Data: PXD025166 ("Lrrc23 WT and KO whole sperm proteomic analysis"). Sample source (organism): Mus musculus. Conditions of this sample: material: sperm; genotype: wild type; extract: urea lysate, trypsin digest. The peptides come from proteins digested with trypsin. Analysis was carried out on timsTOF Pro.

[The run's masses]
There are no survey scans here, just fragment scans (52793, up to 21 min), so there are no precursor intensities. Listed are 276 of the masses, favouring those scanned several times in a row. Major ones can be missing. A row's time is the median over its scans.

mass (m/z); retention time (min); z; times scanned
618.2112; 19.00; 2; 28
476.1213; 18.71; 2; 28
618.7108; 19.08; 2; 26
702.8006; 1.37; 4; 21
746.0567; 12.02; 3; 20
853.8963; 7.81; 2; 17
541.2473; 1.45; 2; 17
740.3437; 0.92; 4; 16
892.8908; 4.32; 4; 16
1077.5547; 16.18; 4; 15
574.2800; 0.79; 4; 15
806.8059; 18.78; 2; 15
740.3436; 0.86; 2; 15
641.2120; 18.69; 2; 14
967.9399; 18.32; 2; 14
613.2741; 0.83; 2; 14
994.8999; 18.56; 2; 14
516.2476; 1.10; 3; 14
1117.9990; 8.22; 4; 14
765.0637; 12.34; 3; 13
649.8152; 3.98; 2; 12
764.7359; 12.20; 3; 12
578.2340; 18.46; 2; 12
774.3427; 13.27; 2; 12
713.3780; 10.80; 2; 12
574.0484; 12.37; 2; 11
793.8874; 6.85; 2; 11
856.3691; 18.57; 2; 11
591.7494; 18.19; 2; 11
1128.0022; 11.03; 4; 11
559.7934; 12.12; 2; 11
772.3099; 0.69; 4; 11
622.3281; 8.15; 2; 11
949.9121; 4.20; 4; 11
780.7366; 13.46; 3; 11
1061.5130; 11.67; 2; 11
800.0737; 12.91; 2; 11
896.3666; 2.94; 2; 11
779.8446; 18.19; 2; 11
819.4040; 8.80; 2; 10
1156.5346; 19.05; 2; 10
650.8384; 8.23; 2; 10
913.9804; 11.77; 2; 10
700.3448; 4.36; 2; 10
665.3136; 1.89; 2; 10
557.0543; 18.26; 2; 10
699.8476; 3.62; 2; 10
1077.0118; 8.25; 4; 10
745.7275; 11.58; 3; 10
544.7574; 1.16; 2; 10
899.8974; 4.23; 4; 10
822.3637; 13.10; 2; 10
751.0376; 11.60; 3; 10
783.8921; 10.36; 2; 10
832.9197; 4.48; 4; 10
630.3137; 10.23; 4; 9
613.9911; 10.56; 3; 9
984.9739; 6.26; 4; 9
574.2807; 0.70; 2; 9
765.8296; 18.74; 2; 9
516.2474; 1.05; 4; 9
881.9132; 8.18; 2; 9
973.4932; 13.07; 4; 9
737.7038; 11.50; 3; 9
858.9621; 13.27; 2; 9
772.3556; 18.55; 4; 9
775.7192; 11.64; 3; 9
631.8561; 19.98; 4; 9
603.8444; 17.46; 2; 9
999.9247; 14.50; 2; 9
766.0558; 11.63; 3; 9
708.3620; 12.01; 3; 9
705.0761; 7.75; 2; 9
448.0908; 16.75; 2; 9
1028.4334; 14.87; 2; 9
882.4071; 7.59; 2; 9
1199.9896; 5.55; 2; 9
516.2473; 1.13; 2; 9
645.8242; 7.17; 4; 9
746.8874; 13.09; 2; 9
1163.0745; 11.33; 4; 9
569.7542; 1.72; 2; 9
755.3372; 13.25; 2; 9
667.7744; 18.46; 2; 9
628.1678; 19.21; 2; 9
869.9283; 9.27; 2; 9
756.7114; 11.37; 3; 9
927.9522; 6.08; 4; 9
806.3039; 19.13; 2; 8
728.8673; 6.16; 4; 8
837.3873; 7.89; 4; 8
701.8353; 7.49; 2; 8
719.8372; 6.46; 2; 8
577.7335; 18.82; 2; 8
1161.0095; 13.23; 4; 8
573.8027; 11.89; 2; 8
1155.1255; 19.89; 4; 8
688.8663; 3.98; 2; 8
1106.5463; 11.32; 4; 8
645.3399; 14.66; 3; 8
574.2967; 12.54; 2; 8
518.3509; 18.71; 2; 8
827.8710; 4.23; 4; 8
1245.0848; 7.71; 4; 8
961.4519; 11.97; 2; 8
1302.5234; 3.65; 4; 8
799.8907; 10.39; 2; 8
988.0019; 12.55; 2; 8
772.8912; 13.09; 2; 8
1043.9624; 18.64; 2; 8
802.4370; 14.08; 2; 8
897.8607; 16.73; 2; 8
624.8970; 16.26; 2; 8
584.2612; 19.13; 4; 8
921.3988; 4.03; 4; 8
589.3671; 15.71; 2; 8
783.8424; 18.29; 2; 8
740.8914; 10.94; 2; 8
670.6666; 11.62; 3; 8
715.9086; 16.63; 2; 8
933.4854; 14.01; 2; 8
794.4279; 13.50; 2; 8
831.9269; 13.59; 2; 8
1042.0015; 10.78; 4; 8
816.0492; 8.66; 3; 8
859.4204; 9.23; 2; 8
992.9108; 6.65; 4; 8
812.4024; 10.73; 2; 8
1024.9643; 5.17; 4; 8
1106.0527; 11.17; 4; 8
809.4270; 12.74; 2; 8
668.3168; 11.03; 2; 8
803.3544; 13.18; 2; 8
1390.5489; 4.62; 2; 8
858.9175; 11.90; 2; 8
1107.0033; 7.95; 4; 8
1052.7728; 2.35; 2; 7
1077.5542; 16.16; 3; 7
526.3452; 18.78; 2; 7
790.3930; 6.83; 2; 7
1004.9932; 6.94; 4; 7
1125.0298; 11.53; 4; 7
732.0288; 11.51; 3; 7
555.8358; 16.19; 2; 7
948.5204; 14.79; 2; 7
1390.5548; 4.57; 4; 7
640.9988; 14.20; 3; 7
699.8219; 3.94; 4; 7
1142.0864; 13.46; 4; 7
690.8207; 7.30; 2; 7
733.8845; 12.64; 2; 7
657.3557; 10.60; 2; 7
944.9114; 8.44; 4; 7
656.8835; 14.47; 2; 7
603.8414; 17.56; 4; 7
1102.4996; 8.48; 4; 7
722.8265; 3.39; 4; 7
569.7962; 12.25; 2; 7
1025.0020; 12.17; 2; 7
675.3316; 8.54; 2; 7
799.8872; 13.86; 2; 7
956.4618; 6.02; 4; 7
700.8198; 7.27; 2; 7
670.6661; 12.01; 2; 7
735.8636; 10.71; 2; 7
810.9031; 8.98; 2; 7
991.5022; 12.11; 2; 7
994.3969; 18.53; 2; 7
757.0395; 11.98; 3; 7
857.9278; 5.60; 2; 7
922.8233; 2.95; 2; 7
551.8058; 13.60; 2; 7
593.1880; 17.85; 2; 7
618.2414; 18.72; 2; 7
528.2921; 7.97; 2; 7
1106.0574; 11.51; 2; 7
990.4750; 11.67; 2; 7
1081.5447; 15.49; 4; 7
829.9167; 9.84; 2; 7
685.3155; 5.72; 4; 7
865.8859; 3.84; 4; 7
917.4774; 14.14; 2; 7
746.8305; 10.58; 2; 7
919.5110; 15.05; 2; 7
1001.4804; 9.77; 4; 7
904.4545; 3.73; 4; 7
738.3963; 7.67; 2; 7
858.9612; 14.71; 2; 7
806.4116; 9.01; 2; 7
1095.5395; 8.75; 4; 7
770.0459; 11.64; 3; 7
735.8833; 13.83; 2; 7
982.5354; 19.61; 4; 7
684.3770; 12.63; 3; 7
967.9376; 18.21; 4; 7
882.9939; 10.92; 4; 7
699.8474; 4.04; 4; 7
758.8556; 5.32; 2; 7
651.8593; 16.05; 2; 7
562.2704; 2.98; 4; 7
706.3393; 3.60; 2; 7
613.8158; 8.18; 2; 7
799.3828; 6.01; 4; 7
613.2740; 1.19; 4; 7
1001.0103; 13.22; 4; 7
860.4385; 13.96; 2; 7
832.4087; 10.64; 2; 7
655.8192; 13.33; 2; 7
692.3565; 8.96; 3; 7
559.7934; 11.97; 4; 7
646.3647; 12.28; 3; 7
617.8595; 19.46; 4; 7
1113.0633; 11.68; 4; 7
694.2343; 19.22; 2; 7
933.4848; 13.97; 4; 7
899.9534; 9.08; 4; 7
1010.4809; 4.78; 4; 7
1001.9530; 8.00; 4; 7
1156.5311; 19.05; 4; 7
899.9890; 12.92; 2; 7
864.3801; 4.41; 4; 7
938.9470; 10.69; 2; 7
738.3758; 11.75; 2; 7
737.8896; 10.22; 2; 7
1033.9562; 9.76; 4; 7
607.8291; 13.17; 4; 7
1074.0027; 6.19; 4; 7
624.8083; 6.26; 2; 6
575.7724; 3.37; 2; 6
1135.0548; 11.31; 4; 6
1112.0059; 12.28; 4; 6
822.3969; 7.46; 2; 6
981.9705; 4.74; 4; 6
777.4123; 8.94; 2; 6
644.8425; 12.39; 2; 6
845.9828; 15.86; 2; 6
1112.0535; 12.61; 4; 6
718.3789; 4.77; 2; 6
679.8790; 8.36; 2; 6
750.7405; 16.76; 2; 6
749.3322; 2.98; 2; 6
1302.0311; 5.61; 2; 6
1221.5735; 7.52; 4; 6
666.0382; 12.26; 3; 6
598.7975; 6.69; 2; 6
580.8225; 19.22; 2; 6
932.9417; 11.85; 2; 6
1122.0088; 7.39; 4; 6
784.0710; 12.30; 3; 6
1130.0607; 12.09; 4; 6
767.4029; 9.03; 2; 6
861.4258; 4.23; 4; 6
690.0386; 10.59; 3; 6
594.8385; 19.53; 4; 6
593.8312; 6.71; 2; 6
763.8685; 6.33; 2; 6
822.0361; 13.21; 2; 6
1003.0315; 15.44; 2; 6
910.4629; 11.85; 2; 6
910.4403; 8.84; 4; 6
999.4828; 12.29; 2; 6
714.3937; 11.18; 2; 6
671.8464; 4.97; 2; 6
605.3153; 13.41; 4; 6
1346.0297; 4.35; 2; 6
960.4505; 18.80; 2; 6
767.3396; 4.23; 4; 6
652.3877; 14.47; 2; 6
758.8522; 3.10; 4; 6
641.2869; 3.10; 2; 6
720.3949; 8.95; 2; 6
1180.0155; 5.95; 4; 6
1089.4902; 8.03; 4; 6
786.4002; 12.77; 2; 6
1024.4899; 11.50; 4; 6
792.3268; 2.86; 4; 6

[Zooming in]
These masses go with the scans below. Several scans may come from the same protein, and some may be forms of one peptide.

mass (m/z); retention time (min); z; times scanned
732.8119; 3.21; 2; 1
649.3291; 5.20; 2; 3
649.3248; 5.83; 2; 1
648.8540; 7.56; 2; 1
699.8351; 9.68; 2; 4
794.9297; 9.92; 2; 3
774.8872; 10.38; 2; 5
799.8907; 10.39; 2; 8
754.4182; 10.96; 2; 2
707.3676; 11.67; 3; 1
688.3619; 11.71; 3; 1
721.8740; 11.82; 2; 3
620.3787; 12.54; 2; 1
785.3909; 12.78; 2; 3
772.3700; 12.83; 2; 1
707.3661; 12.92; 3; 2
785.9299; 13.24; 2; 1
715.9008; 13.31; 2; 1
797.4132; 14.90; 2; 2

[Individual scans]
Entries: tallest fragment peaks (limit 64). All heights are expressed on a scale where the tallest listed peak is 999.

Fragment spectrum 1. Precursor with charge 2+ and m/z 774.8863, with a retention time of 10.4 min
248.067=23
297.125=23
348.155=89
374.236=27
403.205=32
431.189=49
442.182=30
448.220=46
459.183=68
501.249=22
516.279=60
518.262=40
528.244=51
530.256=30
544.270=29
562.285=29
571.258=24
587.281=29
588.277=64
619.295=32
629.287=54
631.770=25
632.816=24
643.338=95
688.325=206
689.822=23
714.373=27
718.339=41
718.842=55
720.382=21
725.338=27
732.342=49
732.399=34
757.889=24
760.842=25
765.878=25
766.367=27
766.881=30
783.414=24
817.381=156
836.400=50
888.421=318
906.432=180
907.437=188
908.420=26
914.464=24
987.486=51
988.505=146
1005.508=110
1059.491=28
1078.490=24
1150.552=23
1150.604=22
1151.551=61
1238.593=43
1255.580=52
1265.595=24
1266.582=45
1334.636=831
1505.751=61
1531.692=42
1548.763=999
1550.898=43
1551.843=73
Sequence: no confident match

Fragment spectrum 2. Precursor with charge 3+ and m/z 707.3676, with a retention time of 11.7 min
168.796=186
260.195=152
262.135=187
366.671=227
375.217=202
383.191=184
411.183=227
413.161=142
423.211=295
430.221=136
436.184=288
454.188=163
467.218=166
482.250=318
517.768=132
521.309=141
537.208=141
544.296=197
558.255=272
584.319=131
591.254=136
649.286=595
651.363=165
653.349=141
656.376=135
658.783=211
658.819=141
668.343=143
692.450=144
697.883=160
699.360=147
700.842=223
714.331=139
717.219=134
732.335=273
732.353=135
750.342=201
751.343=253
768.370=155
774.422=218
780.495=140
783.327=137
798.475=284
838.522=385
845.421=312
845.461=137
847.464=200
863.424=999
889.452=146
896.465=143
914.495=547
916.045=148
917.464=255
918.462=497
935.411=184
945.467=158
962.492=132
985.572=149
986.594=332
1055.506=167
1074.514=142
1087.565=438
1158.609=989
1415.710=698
Sequence: HDDPALTLVAGLTSNK(+57.02)PADK
Reliability: speculative
Protein: Pyridoxal-dependent decarboxylase domain-containing protein 1 (Pdxdc1, Q99K01), if the peptide is right
Fragment annotation: [(262.135, "y_2+"), (366.671, "b_7-H2O++"), (423.211, "b_8-H2O++"), (544.296, "y_10++"), (649.286, "b_6+"), (732.335, "b_7-H2O+"), (750.342, "b_7+"), (845.421, "b_8-H2O+"), (863.424, "b_8+"), (917.464, "y_8+"), (962.492, "b_9+"), (1087.565, "y_10+"), (1158.609, "y_11+")]

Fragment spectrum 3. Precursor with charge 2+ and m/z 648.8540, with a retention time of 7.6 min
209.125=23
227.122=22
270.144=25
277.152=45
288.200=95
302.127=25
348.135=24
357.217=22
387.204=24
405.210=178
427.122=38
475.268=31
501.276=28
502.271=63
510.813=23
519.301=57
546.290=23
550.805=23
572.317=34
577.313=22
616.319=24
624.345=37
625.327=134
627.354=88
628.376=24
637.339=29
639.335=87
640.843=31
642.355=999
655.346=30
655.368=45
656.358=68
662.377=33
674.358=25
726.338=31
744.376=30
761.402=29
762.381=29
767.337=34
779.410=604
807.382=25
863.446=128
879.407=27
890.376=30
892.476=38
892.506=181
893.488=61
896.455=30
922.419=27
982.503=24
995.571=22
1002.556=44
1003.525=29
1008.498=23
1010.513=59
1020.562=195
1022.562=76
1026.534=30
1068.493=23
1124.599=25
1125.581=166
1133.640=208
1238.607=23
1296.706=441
Sequence: YLQIHPQELR
Reliability: firm
Protein: DNA damage-binding protein 1 (Ddb1, Q3U1J4)
Fragment annotation: [(277.152, "b_2+"), (288.200, "y_2+"), (387.204, "b_3-H2O+"), (405.210, "b_3+"), (501.276, "b_4-NH3+"), (502.271, "y_8-NH3++"), (624.345, "y_5-H2O+"), (625.327, "y_5-NH3+"), (627.354, "a_5+"), (637.339, "b_5-H2O+"), (642.355, "y_5+"), (655.346, "b_5+"), (761.402, "y_6-H2O+"), (762.381, "y_6-NH3+"), (779.410, "y_6+"), (863.446, "b_7-NH3+"), (892.506, "y_7+"), (1002.556, "y_8-H2O+"), (1003.525, "y_8-NH3+"), (1020.562, "y_8+"), (1133.640, "y_9+")]

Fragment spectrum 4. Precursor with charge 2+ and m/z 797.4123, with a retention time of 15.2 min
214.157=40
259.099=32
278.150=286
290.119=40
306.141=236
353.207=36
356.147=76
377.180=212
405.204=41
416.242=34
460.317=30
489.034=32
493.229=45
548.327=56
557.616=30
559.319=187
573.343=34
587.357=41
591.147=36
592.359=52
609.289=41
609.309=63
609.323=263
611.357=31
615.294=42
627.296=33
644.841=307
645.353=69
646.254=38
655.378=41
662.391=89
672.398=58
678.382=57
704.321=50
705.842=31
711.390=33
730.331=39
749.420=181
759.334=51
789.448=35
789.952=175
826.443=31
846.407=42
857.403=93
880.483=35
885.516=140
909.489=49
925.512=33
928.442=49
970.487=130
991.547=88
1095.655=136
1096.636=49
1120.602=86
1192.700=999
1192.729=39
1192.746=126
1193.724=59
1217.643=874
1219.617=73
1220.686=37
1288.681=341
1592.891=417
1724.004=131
Sequence: (+57.02)-TFAPEEISAMVLTK
Reliability: tentative
Protein: Endoplasmic reticulum chaperone BiP (Hspa5, P20029), if the peptide is right
Fragment annotation: [(278.150, "a_2+"), (306.141, "b_2+"), (356.147, "int. PEE"), (377.180, "b_3+"), (460.317, "y_4+"), (573.343, "y_5-H2O+"), (609.323, "y_11++"), (627.296, "int. PEEISA"), (644.841, "y_12++"), (645.353, "y_6-NH3+"), (662.391, "y_6+"), (749.420, "y_7+"), (991.547, "y_9+"), (1120.602, "y_10+"), (1217.643, "y_11+"), (1288.681, "y_12+")]

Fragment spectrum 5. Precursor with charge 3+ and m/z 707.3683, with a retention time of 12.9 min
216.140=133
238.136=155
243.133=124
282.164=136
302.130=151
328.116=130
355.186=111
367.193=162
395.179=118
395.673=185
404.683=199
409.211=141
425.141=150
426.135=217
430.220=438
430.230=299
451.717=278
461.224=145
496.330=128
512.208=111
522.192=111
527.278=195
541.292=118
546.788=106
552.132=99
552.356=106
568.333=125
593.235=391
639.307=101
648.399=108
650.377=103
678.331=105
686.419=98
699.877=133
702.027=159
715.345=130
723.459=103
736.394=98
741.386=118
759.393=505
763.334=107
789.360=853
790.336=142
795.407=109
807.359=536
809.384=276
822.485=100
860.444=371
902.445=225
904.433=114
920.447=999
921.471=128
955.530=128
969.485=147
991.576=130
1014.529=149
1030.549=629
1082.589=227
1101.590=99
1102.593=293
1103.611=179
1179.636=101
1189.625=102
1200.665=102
Sequence: (+57.02)-HDDPALTLVAGLTSNKPADK
Reliability: fair
Protein: Pyridoxal-dependent decarboxylase domain-containing protein 1 (Pdxdc1, Q99K01), if the peptide is right
Fragment annotation: [(328.116, "int. DDP"), (395.179, "b_7-H2O++"), (425.141, "b_3+"), (430.230, "y_4+"), (451.717, "b_8-H2O++"), (522.192, "b_4+"), (541.292, "y_5-NH3+"), (593.235, "b_5+"), (741.386, "y_7-H2O+"), (759.393, "y_7+"), (789.360, "b_7-H2O+"), (807.359, "b_7+"), (860.444, "y_8+"), (902.445, "b_8-H2O+"), (920.447, "b_8+"), (921.471, "b_18-NH3++"), (955.530, "y_9-H2O+"), (1030.549, "y_10+"), (1101.590, "y_11+"), (1200.665, "y_12+")]

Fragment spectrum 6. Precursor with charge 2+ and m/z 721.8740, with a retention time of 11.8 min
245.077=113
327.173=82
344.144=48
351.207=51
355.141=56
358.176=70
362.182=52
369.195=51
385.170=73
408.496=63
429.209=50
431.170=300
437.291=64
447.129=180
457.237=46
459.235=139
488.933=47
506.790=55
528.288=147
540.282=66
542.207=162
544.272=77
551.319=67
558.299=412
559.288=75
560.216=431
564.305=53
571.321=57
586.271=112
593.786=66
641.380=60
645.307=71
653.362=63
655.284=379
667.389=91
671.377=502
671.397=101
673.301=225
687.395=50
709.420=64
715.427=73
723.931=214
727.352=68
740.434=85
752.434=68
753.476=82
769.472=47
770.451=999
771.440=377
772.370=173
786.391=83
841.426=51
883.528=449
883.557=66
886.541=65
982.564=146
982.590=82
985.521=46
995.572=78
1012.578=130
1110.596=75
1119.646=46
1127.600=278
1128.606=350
Sequence: SDIDEIVLVGGST(-18.01)R
Reliability: tentative
Lower-ranked matches: SDIDEIVLVGGS(-18.01)TR - speculative
The peaks do not settle the modification site.
Protein: Endoplasmic reticulum chaperone BiP (Hspa5, P20029)
Fragment annotation for the first candidate: [(245.077, "int. DE"), (327.173, "y_3-H2O+"), (344.144, "int. DID"), (431.170, "b_4+"), (459.235, "y_5+"), (506.790, "y_10++"), (540.282, "y_6-H2O+"), (542.207, "b_5-H2O+"), (558.299, "y_6+"), (560.216, "b_5+"), (564.305, "y_11++"), (645.307, "a_6+"), (653.362, "y_7-H2O+"), (655.284, "b_6-H2O+"), (671.377, "y_7+"), (673.301, "b_6+"), (752.434, "y_8-H2O+"), (770.451, "y_8+"), (772.370, "b_7+"), (883.528, "y_9+"), (1012.578, "y_10+"), (1127.600, "y_11+"), (1128.606, "y_11+ isotope")]

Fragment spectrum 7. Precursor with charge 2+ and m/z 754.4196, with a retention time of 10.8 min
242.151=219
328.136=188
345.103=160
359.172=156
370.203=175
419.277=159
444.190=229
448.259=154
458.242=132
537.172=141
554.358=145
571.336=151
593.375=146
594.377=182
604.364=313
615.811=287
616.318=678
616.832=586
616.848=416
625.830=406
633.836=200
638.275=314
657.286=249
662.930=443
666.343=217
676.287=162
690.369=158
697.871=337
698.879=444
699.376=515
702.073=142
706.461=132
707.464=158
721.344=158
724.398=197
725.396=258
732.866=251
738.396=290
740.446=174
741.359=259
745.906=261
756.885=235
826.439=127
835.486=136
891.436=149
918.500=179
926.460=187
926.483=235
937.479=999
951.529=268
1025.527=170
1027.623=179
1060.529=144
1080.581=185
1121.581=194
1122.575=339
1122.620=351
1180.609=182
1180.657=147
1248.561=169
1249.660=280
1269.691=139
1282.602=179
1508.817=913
Sequence: IQQLVK(+57.02)EFFNGK
Reliability: speculative
Protein: Endoplasmic reticulum chaperone BiP (Hspa5, P20029), if the peptide is right
Fragment annotation: [(242.151, "b_2+"), (370.203, "b_3+"), (633.836, "y_10++"), (697.871, "y_11++"), (741.359, "y_6+"), (745.906, "parent-NH3++"), (926.483, "y_7+"), (1025.527, "y_8+"), (1121.581, "y_9-NH3+"), (1249.660, "y_10-NH3+")]

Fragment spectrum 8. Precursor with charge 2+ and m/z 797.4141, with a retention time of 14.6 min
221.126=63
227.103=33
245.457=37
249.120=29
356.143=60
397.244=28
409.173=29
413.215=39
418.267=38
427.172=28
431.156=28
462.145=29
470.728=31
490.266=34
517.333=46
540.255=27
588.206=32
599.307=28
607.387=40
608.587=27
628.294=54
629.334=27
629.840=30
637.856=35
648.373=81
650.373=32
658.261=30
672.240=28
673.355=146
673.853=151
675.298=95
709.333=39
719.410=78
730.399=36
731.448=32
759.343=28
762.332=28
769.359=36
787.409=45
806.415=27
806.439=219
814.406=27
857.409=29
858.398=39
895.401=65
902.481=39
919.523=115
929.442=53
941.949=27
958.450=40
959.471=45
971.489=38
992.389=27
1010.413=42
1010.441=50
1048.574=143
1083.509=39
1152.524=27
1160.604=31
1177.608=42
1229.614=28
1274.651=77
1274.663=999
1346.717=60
Sequence: not identified

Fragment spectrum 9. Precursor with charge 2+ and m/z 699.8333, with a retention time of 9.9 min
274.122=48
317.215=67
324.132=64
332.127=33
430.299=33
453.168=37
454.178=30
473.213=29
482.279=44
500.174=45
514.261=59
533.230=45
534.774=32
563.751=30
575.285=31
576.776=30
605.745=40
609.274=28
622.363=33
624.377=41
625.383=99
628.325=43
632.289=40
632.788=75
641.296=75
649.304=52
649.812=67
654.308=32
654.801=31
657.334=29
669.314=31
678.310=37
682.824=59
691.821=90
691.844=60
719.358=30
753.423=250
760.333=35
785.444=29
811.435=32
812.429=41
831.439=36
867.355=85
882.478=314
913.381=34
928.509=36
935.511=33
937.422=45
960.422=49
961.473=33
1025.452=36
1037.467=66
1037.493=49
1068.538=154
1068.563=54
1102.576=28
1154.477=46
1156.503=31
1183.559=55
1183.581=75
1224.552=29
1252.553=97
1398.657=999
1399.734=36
Sequence: TNDWEEHLQVK
Reliability: firm
Protein: Uncharacterized protein (Q922F6)
Fragment annotation: [(500.174, "b_4-NH3+"), (534.774, "y_8++"), (624.377, "y_5+"), (649.304, "y_10++"), (753.423, "y_6+"), (882.478, "y_7+"), (1068.538, "y_8+"), (1183.581, "y_9+"), (1224.552, "a_10+"), (1252.553, "b_10+"), (1398.657, "parent+")]

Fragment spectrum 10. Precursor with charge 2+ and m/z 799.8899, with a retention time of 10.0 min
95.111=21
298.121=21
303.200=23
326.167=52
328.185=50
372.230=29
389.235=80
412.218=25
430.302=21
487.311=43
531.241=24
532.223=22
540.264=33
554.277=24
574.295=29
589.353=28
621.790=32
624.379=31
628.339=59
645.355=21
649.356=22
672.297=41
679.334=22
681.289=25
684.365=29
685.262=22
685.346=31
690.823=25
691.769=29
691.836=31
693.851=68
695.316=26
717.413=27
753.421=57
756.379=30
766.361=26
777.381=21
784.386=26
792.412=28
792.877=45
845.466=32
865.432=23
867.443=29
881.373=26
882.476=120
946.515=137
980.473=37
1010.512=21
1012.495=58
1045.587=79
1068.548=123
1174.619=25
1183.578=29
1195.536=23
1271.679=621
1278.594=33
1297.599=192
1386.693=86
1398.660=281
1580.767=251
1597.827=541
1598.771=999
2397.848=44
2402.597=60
Compared with scan 9, the neutral mass is about 200.11 Da heavier. Shared peaks include that scan's y_5+, y_6+, y_7+, y_8+ and y_9+.
Sequence: SLTNDWEEHLQVK
Reliability: firm
Protein: Uncharacterized protein (Q922F6)
Fragment annotation: [(531.241, "b_5+"), (624.379, "y_5+"), (690.823, "y_11-H2O++"), (753.421, "y_6+"), (756.379, "y_12++"), (865.432, "y_7-NH3+"), (882.476, "y_7+"), (1068.548, "y_8+"), (1183.578, "y_9+"), (1297.599, "y_10+"), (1398.660, "y_11+"), (1598.771, "parent+")]

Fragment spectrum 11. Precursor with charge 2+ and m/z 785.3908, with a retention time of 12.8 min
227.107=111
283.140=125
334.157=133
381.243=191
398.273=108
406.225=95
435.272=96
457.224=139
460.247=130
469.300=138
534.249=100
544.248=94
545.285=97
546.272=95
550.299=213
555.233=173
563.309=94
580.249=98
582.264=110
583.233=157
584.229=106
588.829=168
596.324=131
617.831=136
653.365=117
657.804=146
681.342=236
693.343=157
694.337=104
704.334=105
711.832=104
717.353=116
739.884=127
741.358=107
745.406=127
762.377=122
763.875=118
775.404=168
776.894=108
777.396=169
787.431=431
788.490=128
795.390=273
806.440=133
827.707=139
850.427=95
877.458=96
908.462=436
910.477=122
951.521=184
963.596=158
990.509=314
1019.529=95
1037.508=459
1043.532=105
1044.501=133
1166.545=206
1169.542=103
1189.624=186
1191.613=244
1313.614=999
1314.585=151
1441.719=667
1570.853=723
Sequence: (+57.02)-AKFEELNMDLFR
Reliability: fair
Lower-ranked matches: AK(+57.02)FEELNMDLFR - speculative
The peaks do not settle the modification site.
Protein: Endoplasmic reticulum chaperone BiP (Hspa5, P20029)
Fragment annotation for the first candidate: [(435.272, "y_3+"), (550.299, "y_4+"), (681.342, "y_5+"), (775.404, "b_6+"), (795.390, "y_6+"), (908.462, "y_7+"), (1037.508, "y_8+"), (1166.545, "y_9+"), (1313.614, "y_10+"), (1441.719, "y_11+")]

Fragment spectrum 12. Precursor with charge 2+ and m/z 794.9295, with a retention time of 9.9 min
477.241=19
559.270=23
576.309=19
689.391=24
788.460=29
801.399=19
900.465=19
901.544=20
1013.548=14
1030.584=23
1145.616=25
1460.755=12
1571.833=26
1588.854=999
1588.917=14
Sequence: KSDIDEIVLVGGSTR
Reliability: firm
Protein: Endoplasmic reticulum chaperone BiP (Hspa5, P20029)
Fragment annotation: [(477.241, "y_5+"), (559.270, "b_5+"), (576.309, "y_6+"), (689.391, "y_7+"), (788.460, "y_8+"), (801.399, "b_7+"), (900.465, "b_8+"), (901.544, "y_9+"), (1013.548, "b_9+"), (1030.584, "y_10+"), (1145.616, "y_11+"), (1460.755, "y_14+"), (1588.854, "parent+")]

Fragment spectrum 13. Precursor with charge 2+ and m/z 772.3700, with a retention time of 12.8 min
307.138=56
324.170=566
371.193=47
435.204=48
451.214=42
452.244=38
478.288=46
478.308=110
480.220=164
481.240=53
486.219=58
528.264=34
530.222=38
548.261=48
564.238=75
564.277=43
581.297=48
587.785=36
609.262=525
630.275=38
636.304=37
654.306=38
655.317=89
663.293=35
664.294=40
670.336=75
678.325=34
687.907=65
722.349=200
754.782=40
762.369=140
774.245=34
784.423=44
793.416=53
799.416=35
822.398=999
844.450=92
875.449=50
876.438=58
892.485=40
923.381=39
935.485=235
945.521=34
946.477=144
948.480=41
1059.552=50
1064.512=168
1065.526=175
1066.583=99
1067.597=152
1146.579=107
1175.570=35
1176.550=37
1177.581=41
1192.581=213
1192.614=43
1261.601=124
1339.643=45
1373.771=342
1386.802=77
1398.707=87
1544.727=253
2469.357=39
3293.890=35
Sequence: (+57.02)-FFQELPASDSAFK
Reliability: good
Protein: Pyridoxal-dependent decarboxylase domain-containing protein 1 (Pdxdc1, Q99K01)
Fragment annotation: [(324.170, "a_2+"), (371.193, "int. QEL"), (452.244, "y_4+"), (480.220, "b_3+"), (587.785, "y_11-H2O++"), (609.262, "b_4+"), (636.304, "y_6-H2O+"), (654.306, "y_6+"), (670.336, "y_12++"), (722.349, "b_5+"), (822.398, "y_8+"), (935.485, "y_9+"), (1064.512, "y_10+"), (1175.570, "y_11-NH3+"), (1192.581, "y_11+"), (1339.643, "y_12+")]

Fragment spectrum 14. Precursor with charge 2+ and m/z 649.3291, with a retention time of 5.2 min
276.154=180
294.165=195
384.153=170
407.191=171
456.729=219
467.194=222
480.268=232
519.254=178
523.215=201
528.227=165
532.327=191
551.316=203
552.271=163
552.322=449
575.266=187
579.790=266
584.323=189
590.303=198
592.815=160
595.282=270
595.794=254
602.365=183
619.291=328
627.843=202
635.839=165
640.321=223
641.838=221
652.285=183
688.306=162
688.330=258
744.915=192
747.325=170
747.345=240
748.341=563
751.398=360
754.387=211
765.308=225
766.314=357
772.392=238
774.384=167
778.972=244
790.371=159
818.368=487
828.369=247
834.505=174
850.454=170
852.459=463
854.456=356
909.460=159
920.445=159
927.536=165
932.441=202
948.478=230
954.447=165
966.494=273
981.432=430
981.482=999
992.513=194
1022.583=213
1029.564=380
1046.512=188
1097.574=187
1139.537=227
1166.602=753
Sequence: MK(+57.02)ETAEAYLGK
Reliability: tentative
Lower-ranked matches: M(+57.02)KETAEAYLGK - speculative
The peaks do not settle the modification site.
Protein: Endoplasmic reticulum chaperone BiP (Hspa5, P20029), if the peptide is right
Fragment annotation for the first candidate: [(551.316, "y_5+"), (640.321, "parent-H2O++"), (747.325, "b_6+"), (751.398, "y_7+"), (790.371, "a_7+"), (818.368, "b_7+"), (981.432, "b_8+"), (981.482, "y_9+"), (1166.602, "y_10+")]

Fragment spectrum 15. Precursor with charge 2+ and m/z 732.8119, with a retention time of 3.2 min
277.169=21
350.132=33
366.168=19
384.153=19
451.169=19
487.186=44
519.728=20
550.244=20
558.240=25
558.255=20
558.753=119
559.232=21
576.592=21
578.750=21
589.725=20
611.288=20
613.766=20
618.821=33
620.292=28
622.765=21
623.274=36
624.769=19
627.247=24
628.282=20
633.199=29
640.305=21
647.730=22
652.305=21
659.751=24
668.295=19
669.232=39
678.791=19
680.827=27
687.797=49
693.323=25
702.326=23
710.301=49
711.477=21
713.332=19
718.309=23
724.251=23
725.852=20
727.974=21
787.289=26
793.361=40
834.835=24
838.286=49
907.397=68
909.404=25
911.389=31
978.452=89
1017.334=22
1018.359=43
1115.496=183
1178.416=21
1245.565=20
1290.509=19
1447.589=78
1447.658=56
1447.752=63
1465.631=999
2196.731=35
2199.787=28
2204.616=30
Sequence: (+57.02)-YEHANDDDTSLK
Reliability: fair
Protein: Pyridoxal-dependent decarboxylase domain-containing protein 1 (Pdxdc1, Q99K01), if the peptide is right
Fragment annotation: [(350.132, "b_2+"), (487.186, "b_3+"), (558.240, "b_4+"), (558.255, "y_10++"), (613.766, "y_11-H2O++"), (622.765, "y_11++"), (659.751, "b_11++"), (787.289, "b_6+"), (793.361, "y_7+"), (907.397, "y_8+"), (978.452, "y_9+"), (1115.496, "y_10+")]

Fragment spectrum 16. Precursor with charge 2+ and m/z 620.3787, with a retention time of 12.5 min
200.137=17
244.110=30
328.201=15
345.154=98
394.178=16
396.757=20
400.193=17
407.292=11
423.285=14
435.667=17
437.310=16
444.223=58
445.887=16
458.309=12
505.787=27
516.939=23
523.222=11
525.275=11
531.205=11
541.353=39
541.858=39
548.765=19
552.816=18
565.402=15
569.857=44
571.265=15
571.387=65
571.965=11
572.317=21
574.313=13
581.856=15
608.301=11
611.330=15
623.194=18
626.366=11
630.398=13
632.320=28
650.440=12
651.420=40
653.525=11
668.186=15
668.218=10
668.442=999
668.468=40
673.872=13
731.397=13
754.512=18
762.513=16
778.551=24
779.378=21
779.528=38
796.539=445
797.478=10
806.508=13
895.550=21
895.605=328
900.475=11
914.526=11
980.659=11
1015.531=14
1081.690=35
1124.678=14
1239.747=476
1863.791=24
Sequence: VLLSRVKGPDR
Reliability: good
Protein: Heparanase (Hpse, Q6YGZ1)
Fragment annotation: [(444.223, "y_4+"), (505.787, "y_9-NH3++"), (572.317, "y_5+"), (650.440, "b_6-H2O+"), (651.420, "b_6-NH3+"), (668.442, "b_6+"), (779.528, "b_7-NH3+"), (796.539, "b_7+"), (914.526, "y_8+")]

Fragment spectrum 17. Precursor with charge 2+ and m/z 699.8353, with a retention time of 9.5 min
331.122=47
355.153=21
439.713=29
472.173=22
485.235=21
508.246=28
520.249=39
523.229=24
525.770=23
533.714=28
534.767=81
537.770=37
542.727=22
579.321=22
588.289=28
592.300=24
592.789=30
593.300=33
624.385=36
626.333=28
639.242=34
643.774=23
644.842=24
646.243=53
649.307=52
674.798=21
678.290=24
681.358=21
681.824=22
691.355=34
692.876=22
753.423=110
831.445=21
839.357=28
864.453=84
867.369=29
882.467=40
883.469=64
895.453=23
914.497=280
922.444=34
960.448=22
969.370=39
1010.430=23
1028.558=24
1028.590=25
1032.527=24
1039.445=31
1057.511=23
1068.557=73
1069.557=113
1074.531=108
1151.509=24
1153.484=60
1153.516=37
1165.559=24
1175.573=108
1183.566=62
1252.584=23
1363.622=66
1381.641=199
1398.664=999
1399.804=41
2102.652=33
Same precursor as scan 9 and at about the same time. Shared peaks include that scan's y_5+, y_6+, y_7+, y_8+, y_8++, y_9+ and y_10++.
Sequence: TNDWEEHLQVK
Reliability: firm
Protein: Uncharacterized protein (Q922F6)
Fragment annotation: [(331.122, "b_3+"), (508.246, "int. EHLQ"), (525.770, "y_8-H2O++"), (534.767, "y_8++"), (592.300, "y_9++"), (624.385, "y_5+"), (646.243, "b_5+"), (649.307, "y_10++"), (753.423, "y_6+"), (864.453, "y_7-H2O+"), (882.467, "y_7+"), (1068.557, "y_8+"), (1153.484, "b_9+"), (1165.559, "y_9-H2O+"), (1183.566, "y_9+"), (1252.584, "b_10+"), (1398.664, "parent+")]

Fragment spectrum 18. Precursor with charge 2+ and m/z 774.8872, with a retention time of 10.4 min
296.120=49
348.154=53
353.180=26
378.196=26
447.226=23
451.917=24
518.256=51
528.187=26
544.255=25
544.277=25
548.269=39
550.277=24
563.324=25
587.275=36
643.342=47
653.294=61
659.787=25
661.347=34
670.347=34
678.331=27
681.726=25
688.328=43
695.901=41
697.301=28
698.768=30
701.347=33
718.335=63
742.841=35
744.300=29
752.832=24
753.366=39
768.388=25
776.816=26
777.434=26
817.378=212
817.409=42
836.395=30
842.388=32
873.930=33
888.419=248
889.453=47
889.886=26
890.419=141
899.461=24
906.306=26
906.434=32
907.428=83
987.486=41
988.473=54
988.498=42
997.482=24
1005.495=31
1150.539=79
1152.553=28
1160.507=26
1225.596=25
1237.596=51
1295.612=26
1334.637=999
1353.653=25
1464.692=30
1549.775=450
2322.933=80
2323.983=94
Sequence: no peptide assigned

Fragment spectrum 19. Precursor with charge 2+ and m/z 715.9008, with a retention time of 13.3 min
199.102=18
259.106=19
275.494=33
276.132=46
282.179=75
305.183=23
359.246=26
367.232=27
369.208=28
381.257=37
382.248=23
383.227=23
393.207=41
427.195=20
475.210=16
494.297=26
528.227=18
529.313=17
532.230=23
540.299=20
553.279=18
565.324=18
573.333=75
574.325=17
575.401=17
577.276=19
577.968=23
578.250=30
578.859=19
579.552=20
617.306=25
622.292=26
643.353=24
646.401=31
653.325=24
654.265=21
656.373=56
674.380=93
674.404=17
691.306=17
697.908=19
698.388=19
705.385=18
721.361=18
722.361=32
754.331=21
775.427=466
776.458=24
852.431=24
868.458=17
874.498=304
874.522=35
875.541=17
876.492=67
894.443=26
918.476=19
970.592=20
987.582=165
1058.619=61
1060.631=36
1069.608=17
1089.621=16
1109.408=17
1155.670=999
Sequence: FQPALVTTVDALR
Reliability: firm
Protein: Ubiquitin carboxyl-terminal hydrolase 24 (Usp24, B1AY13)
Fragment annotation: [(259.106, "b_2-NH3+"), (276.132, "b_2+"), (282.179, "int. PAL"), (427.195, "b_4-NH3+"), (494.297, "y_9++"), (573.333, "y_5+"), (656.373, "b_6+"), (674.380, "y_6+"), (775.427, "y_7+"), (874.498, "y_8+"), (987.582, "y_9+"), (1058.619, "y_10+"), (1155.670, "y_11+")]

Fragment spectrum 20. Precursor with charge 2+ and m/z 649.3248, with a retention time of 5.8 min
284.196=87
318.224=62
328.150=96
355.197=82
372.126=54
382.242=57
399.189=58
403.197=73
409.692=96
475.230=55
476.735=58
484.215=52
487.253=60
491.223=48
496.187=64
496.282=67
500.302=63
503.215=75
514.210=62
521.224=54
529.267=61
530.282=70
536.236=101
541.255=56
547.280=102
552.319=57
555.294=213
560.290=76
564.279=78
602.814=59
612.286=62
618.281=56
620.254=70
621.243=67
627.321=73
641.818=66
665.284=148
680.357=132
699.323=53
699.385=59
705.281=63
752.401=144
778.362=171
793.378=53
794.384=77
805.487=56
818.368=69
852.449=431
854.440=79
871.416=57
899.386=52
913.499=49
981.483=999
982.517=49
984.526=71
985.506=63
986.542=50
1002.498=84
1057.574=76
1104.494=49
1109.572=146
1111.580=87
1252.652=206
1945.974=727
Sequence: (+57.02)-MKETAEAYLGK
Reliability: tentative
Lower-ranked matches: M(+57.02)KETAEAYLGK - tentative
The peaks do not settle the modification site.
Protein: Endoplasmic reticulum chaperone BiP (Hspa5, P20029)
Fragment annotation for the first candidate: [(409.692, "b_7++"), (491.223, "b_8++"), (555.294, "y_10++"), (618.281, "b_5+"), (680.357, "y_6+"), (818.368, "b_7+"), (852.449, "y_8+"), (981.483, "y_9+"), (1109.572, "y_10+")]

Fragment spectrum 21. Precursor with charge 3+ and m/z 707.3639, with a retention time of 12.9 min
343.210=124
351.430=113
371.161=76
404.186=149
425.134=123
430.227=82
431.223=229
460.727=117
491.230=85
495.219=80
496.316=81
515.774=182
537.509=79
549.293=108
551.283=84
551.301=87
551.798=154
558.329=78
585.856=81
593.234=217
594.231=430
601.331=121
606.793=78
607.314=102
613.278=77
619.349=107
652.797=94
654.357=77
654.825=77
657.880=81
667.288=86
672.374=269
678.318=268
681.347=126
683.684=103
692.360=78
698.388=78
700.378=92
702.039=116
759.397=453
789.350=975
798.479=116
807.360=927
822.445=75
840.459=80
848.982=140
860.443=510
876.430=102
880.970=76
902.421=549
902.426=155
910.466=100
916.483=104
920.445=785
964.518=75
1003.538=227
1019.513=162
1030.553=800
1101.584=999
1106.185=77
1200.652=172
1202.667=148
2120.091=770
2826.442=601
Sequence: (+57.02)-HDDPALTLVAGLTSNKPADK
Reliability: speculative
Lower-ranked matches: H(+57.02)DDPALTLVAGLTSNKPADK - speculative; HDD(+57.02)PALTLVAGLTSNKPADK - speculative; HD(+57.02)DPALTLVAGLTSNKPADK - speculative
The peaks do not settle the modification site.
Protein: Pyridoxal-dependent decarboxylase domain-containing protein 1 (Pdxdc1, Q99K01), if the peptide is right
Fragment annotation for the first candidate: [(404.186, "b_7++"), (425.134, "b_3+"), (430.227, "y_4+"), (431.223, "int. TSNK"), (460.727, "b_8++"), (515.774, "y_10++"), (551.301, "y_11++"), (558.329, "y_5+"), (593.234, "b_5+"), (654.357, "y_6-H2O+"), (672.374, "y_6+"), (681.347, "b_13++"), (759.397, "y_7+"), (789.350, "b_7-H2O+"), (807.360, "b_7+"), (860.443, "y_8+"), (902.426, "b_8-H2O+"), (920.445, "b_8+"), (1019.513, "b_9+"), (1030.553, "y_10+"), (1101.584, "y_11+"), (1200.652, "y_12+"), (2120.091, "parent+")]

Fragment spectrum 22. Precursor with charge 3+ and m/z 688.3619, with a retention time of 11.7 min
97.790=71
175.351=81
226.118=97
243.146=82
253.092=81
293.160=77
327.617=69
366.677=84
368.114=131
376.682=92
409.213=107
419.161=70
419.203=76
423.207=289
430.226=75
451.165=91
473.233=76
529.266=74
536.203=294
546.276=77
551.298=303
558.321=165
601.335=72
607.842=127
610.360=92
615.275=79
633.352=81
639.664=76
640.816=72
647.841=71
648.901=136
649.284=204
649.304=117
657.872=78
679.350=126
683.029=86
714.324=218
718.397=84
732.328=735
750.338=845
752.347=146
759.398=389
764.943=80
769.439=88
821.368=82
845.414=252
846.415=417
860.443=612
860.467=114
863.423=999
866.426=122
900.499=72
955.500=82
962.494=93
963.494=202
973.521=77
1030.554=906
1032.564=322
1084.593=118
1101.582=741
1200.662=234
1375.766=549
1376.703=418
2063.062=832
Sequence: HDDPALTLVAGLTSNKPADK
Reliability: firm
Protein: Pyridoxal-dependent decarboxylase domain-containing protein 1 (Pdxdc1, Q99K01)
Fragment annotation: [(243.146, "int. NK"), (253.092, "b_2+"), (368.114, "b_3+"), (423.207, "b_8-H2O++"), (430.226, "y_4+"), (536.203, "b_5+"), (551.298, "y_11++"), (558.321, "y_5+"), (649.304, "b_6+"), (732.328, "b_7-H2O+"), (750.338, "b_7+"), (759.398, "y_7+"), (845.414, "b_8-H2O+"), (860.443, "y_8+"), (863.423, "b_8+"), (962.494, "b_9+"), (963.494, "y_19++"), (973.521, "y_9+"), (1030.554, "y_10+"), (1101.582, "y_11+"), (1200.662, "y_12+"), (2063.062, "parent+")]

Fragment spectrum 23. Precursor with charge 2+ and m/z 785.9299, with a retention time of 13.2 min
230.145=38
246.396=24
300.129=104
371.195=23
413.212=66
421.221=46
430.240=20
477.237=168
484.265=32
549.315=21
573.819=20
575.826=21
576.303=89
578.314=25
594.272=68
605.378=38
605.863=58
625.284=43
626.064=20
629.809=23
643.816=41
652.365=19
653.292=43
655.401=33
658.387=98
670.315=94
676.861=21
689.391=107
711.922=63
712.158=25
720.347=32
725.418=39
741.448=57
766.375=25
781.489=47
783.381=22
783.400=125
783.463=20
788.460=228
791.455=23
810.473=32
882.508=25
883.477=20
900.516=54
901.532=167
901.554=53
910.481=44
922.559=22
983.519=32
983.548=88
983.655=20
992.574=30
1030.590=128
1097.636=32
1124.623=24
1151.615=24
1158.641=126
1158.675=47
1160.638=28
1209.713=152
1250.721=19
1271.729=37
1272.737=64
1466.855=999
Sequence: KS(-18.01)DIDEIVLVGGSTR
Reliability: speculative
Lower-ranked matches: KSD(-18.01)IDEIVLVGGSTR - speculative; KSDID(-18.01)EIVLVGGSTR - speculative
The peaks do not settle the modification site.
Protein: Endoplasmic reticulum chaperone BiP (Hspa5, P20029), if the peptide is right
Fragment annotation for the first candidate: [(477.237, "y_5+"), (576.303, "y_6+"), (670.315, "b_6+"), (689.391, "y_7+"), (766.375, "b_7-NH3+"), (783.381, "b_7+"), (788.460, "y_8+"), (901.554, "y_9+"), (1030.590, "y_10+"), (1151.615, "b_11+")]

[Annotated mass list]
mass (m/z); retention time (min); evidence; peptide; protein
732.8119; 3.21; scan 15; (+57.02)-YEHANDDDTSLK (uncertain); Pdxdc1, if the peptide is right
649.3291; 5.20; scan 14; MK(+57.02)ETAEAYLGK (uncertain); Hspa5, if the peptide is right
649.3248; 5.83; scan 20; (+57.02)-MKETAEAYLGK (site uncertain); Hspa5
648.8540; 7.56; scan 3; YLQIHPQELR; Ddb1
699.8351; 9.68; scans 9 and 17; TNDWEEHLQVK; Uncharacterized protein (Q922F6)
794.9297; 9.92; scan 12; KSDIDEIVLVGGSTR; Hspa5
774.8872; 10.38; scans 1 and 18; not assigned; -
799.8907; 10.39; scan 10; SLTNDWEEHLQVK; Uncharacterized protein (Q922F6)
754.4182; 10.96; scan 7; IQQLVK(+57.02)EFFNGK (only a guess); Hspa5, if the peptide is right
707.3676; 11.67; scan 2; HDDPALTLVAGLTSNK(+57.02)PADK (only a guess); Pdxdc1, if the peptide is right
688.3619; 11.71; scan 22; HDDPALTLVAGLTSNKPADK; Pdxdc1
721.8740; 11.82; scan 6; SDIDEIVLVGGST(-18.01)R (site uncertain); Hspa5
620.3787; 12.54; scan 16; VLLSRVKGPDR; Hpse
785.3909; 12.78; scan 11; (+57.02)-AKFEELNMDLFR (site uncertain); Hspa5
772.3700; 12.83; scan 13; (+57.02)-FFQELPASDSAFK; Pdxdc1
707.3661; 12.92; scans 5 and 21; (+57.02)-HDDPALTLVAGLTSNKPADK (uncertain); Pdxdc1, if the peptide is right
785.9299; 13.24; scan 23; KS(-18.01)DIDEIVLVGGSTR (only a guess); Hspa5, if the peptide is right
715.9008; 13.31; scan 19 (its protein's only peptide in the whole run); FQPALVTTVDALR; Usp24 (rests on one peptide)
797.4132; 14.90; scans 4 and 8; (+57.02)-TFAPEEISAMVLTK (uncertain); Hspa5, if the peptide is right

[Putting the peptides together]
- Scans 6, 11, 12 and 20: 4 peptides of Endoplasmic reticulum chaperone BiP (Hspa5, P20029). These scans cover residues 154-164, 326-337 and 354-368 of its 655 residues. Scans 4, 7, 14 and 23 may belong here too.
- Scans 9, 10 and 17: 2 peptides of Uncharacterized protein (Q922F6). These scans cover residues 79-91 of its 491 residues.
- Scans 13 and 22: 2 peptides of Pyridoxal-dependent decarboxylase domain-containing protein 1 (Pdxdc1, Q99K01). These scans cover residues 316-335 and 394-406 of its 787 residues. Scans 2, 5, 15 and 21 may belong here too.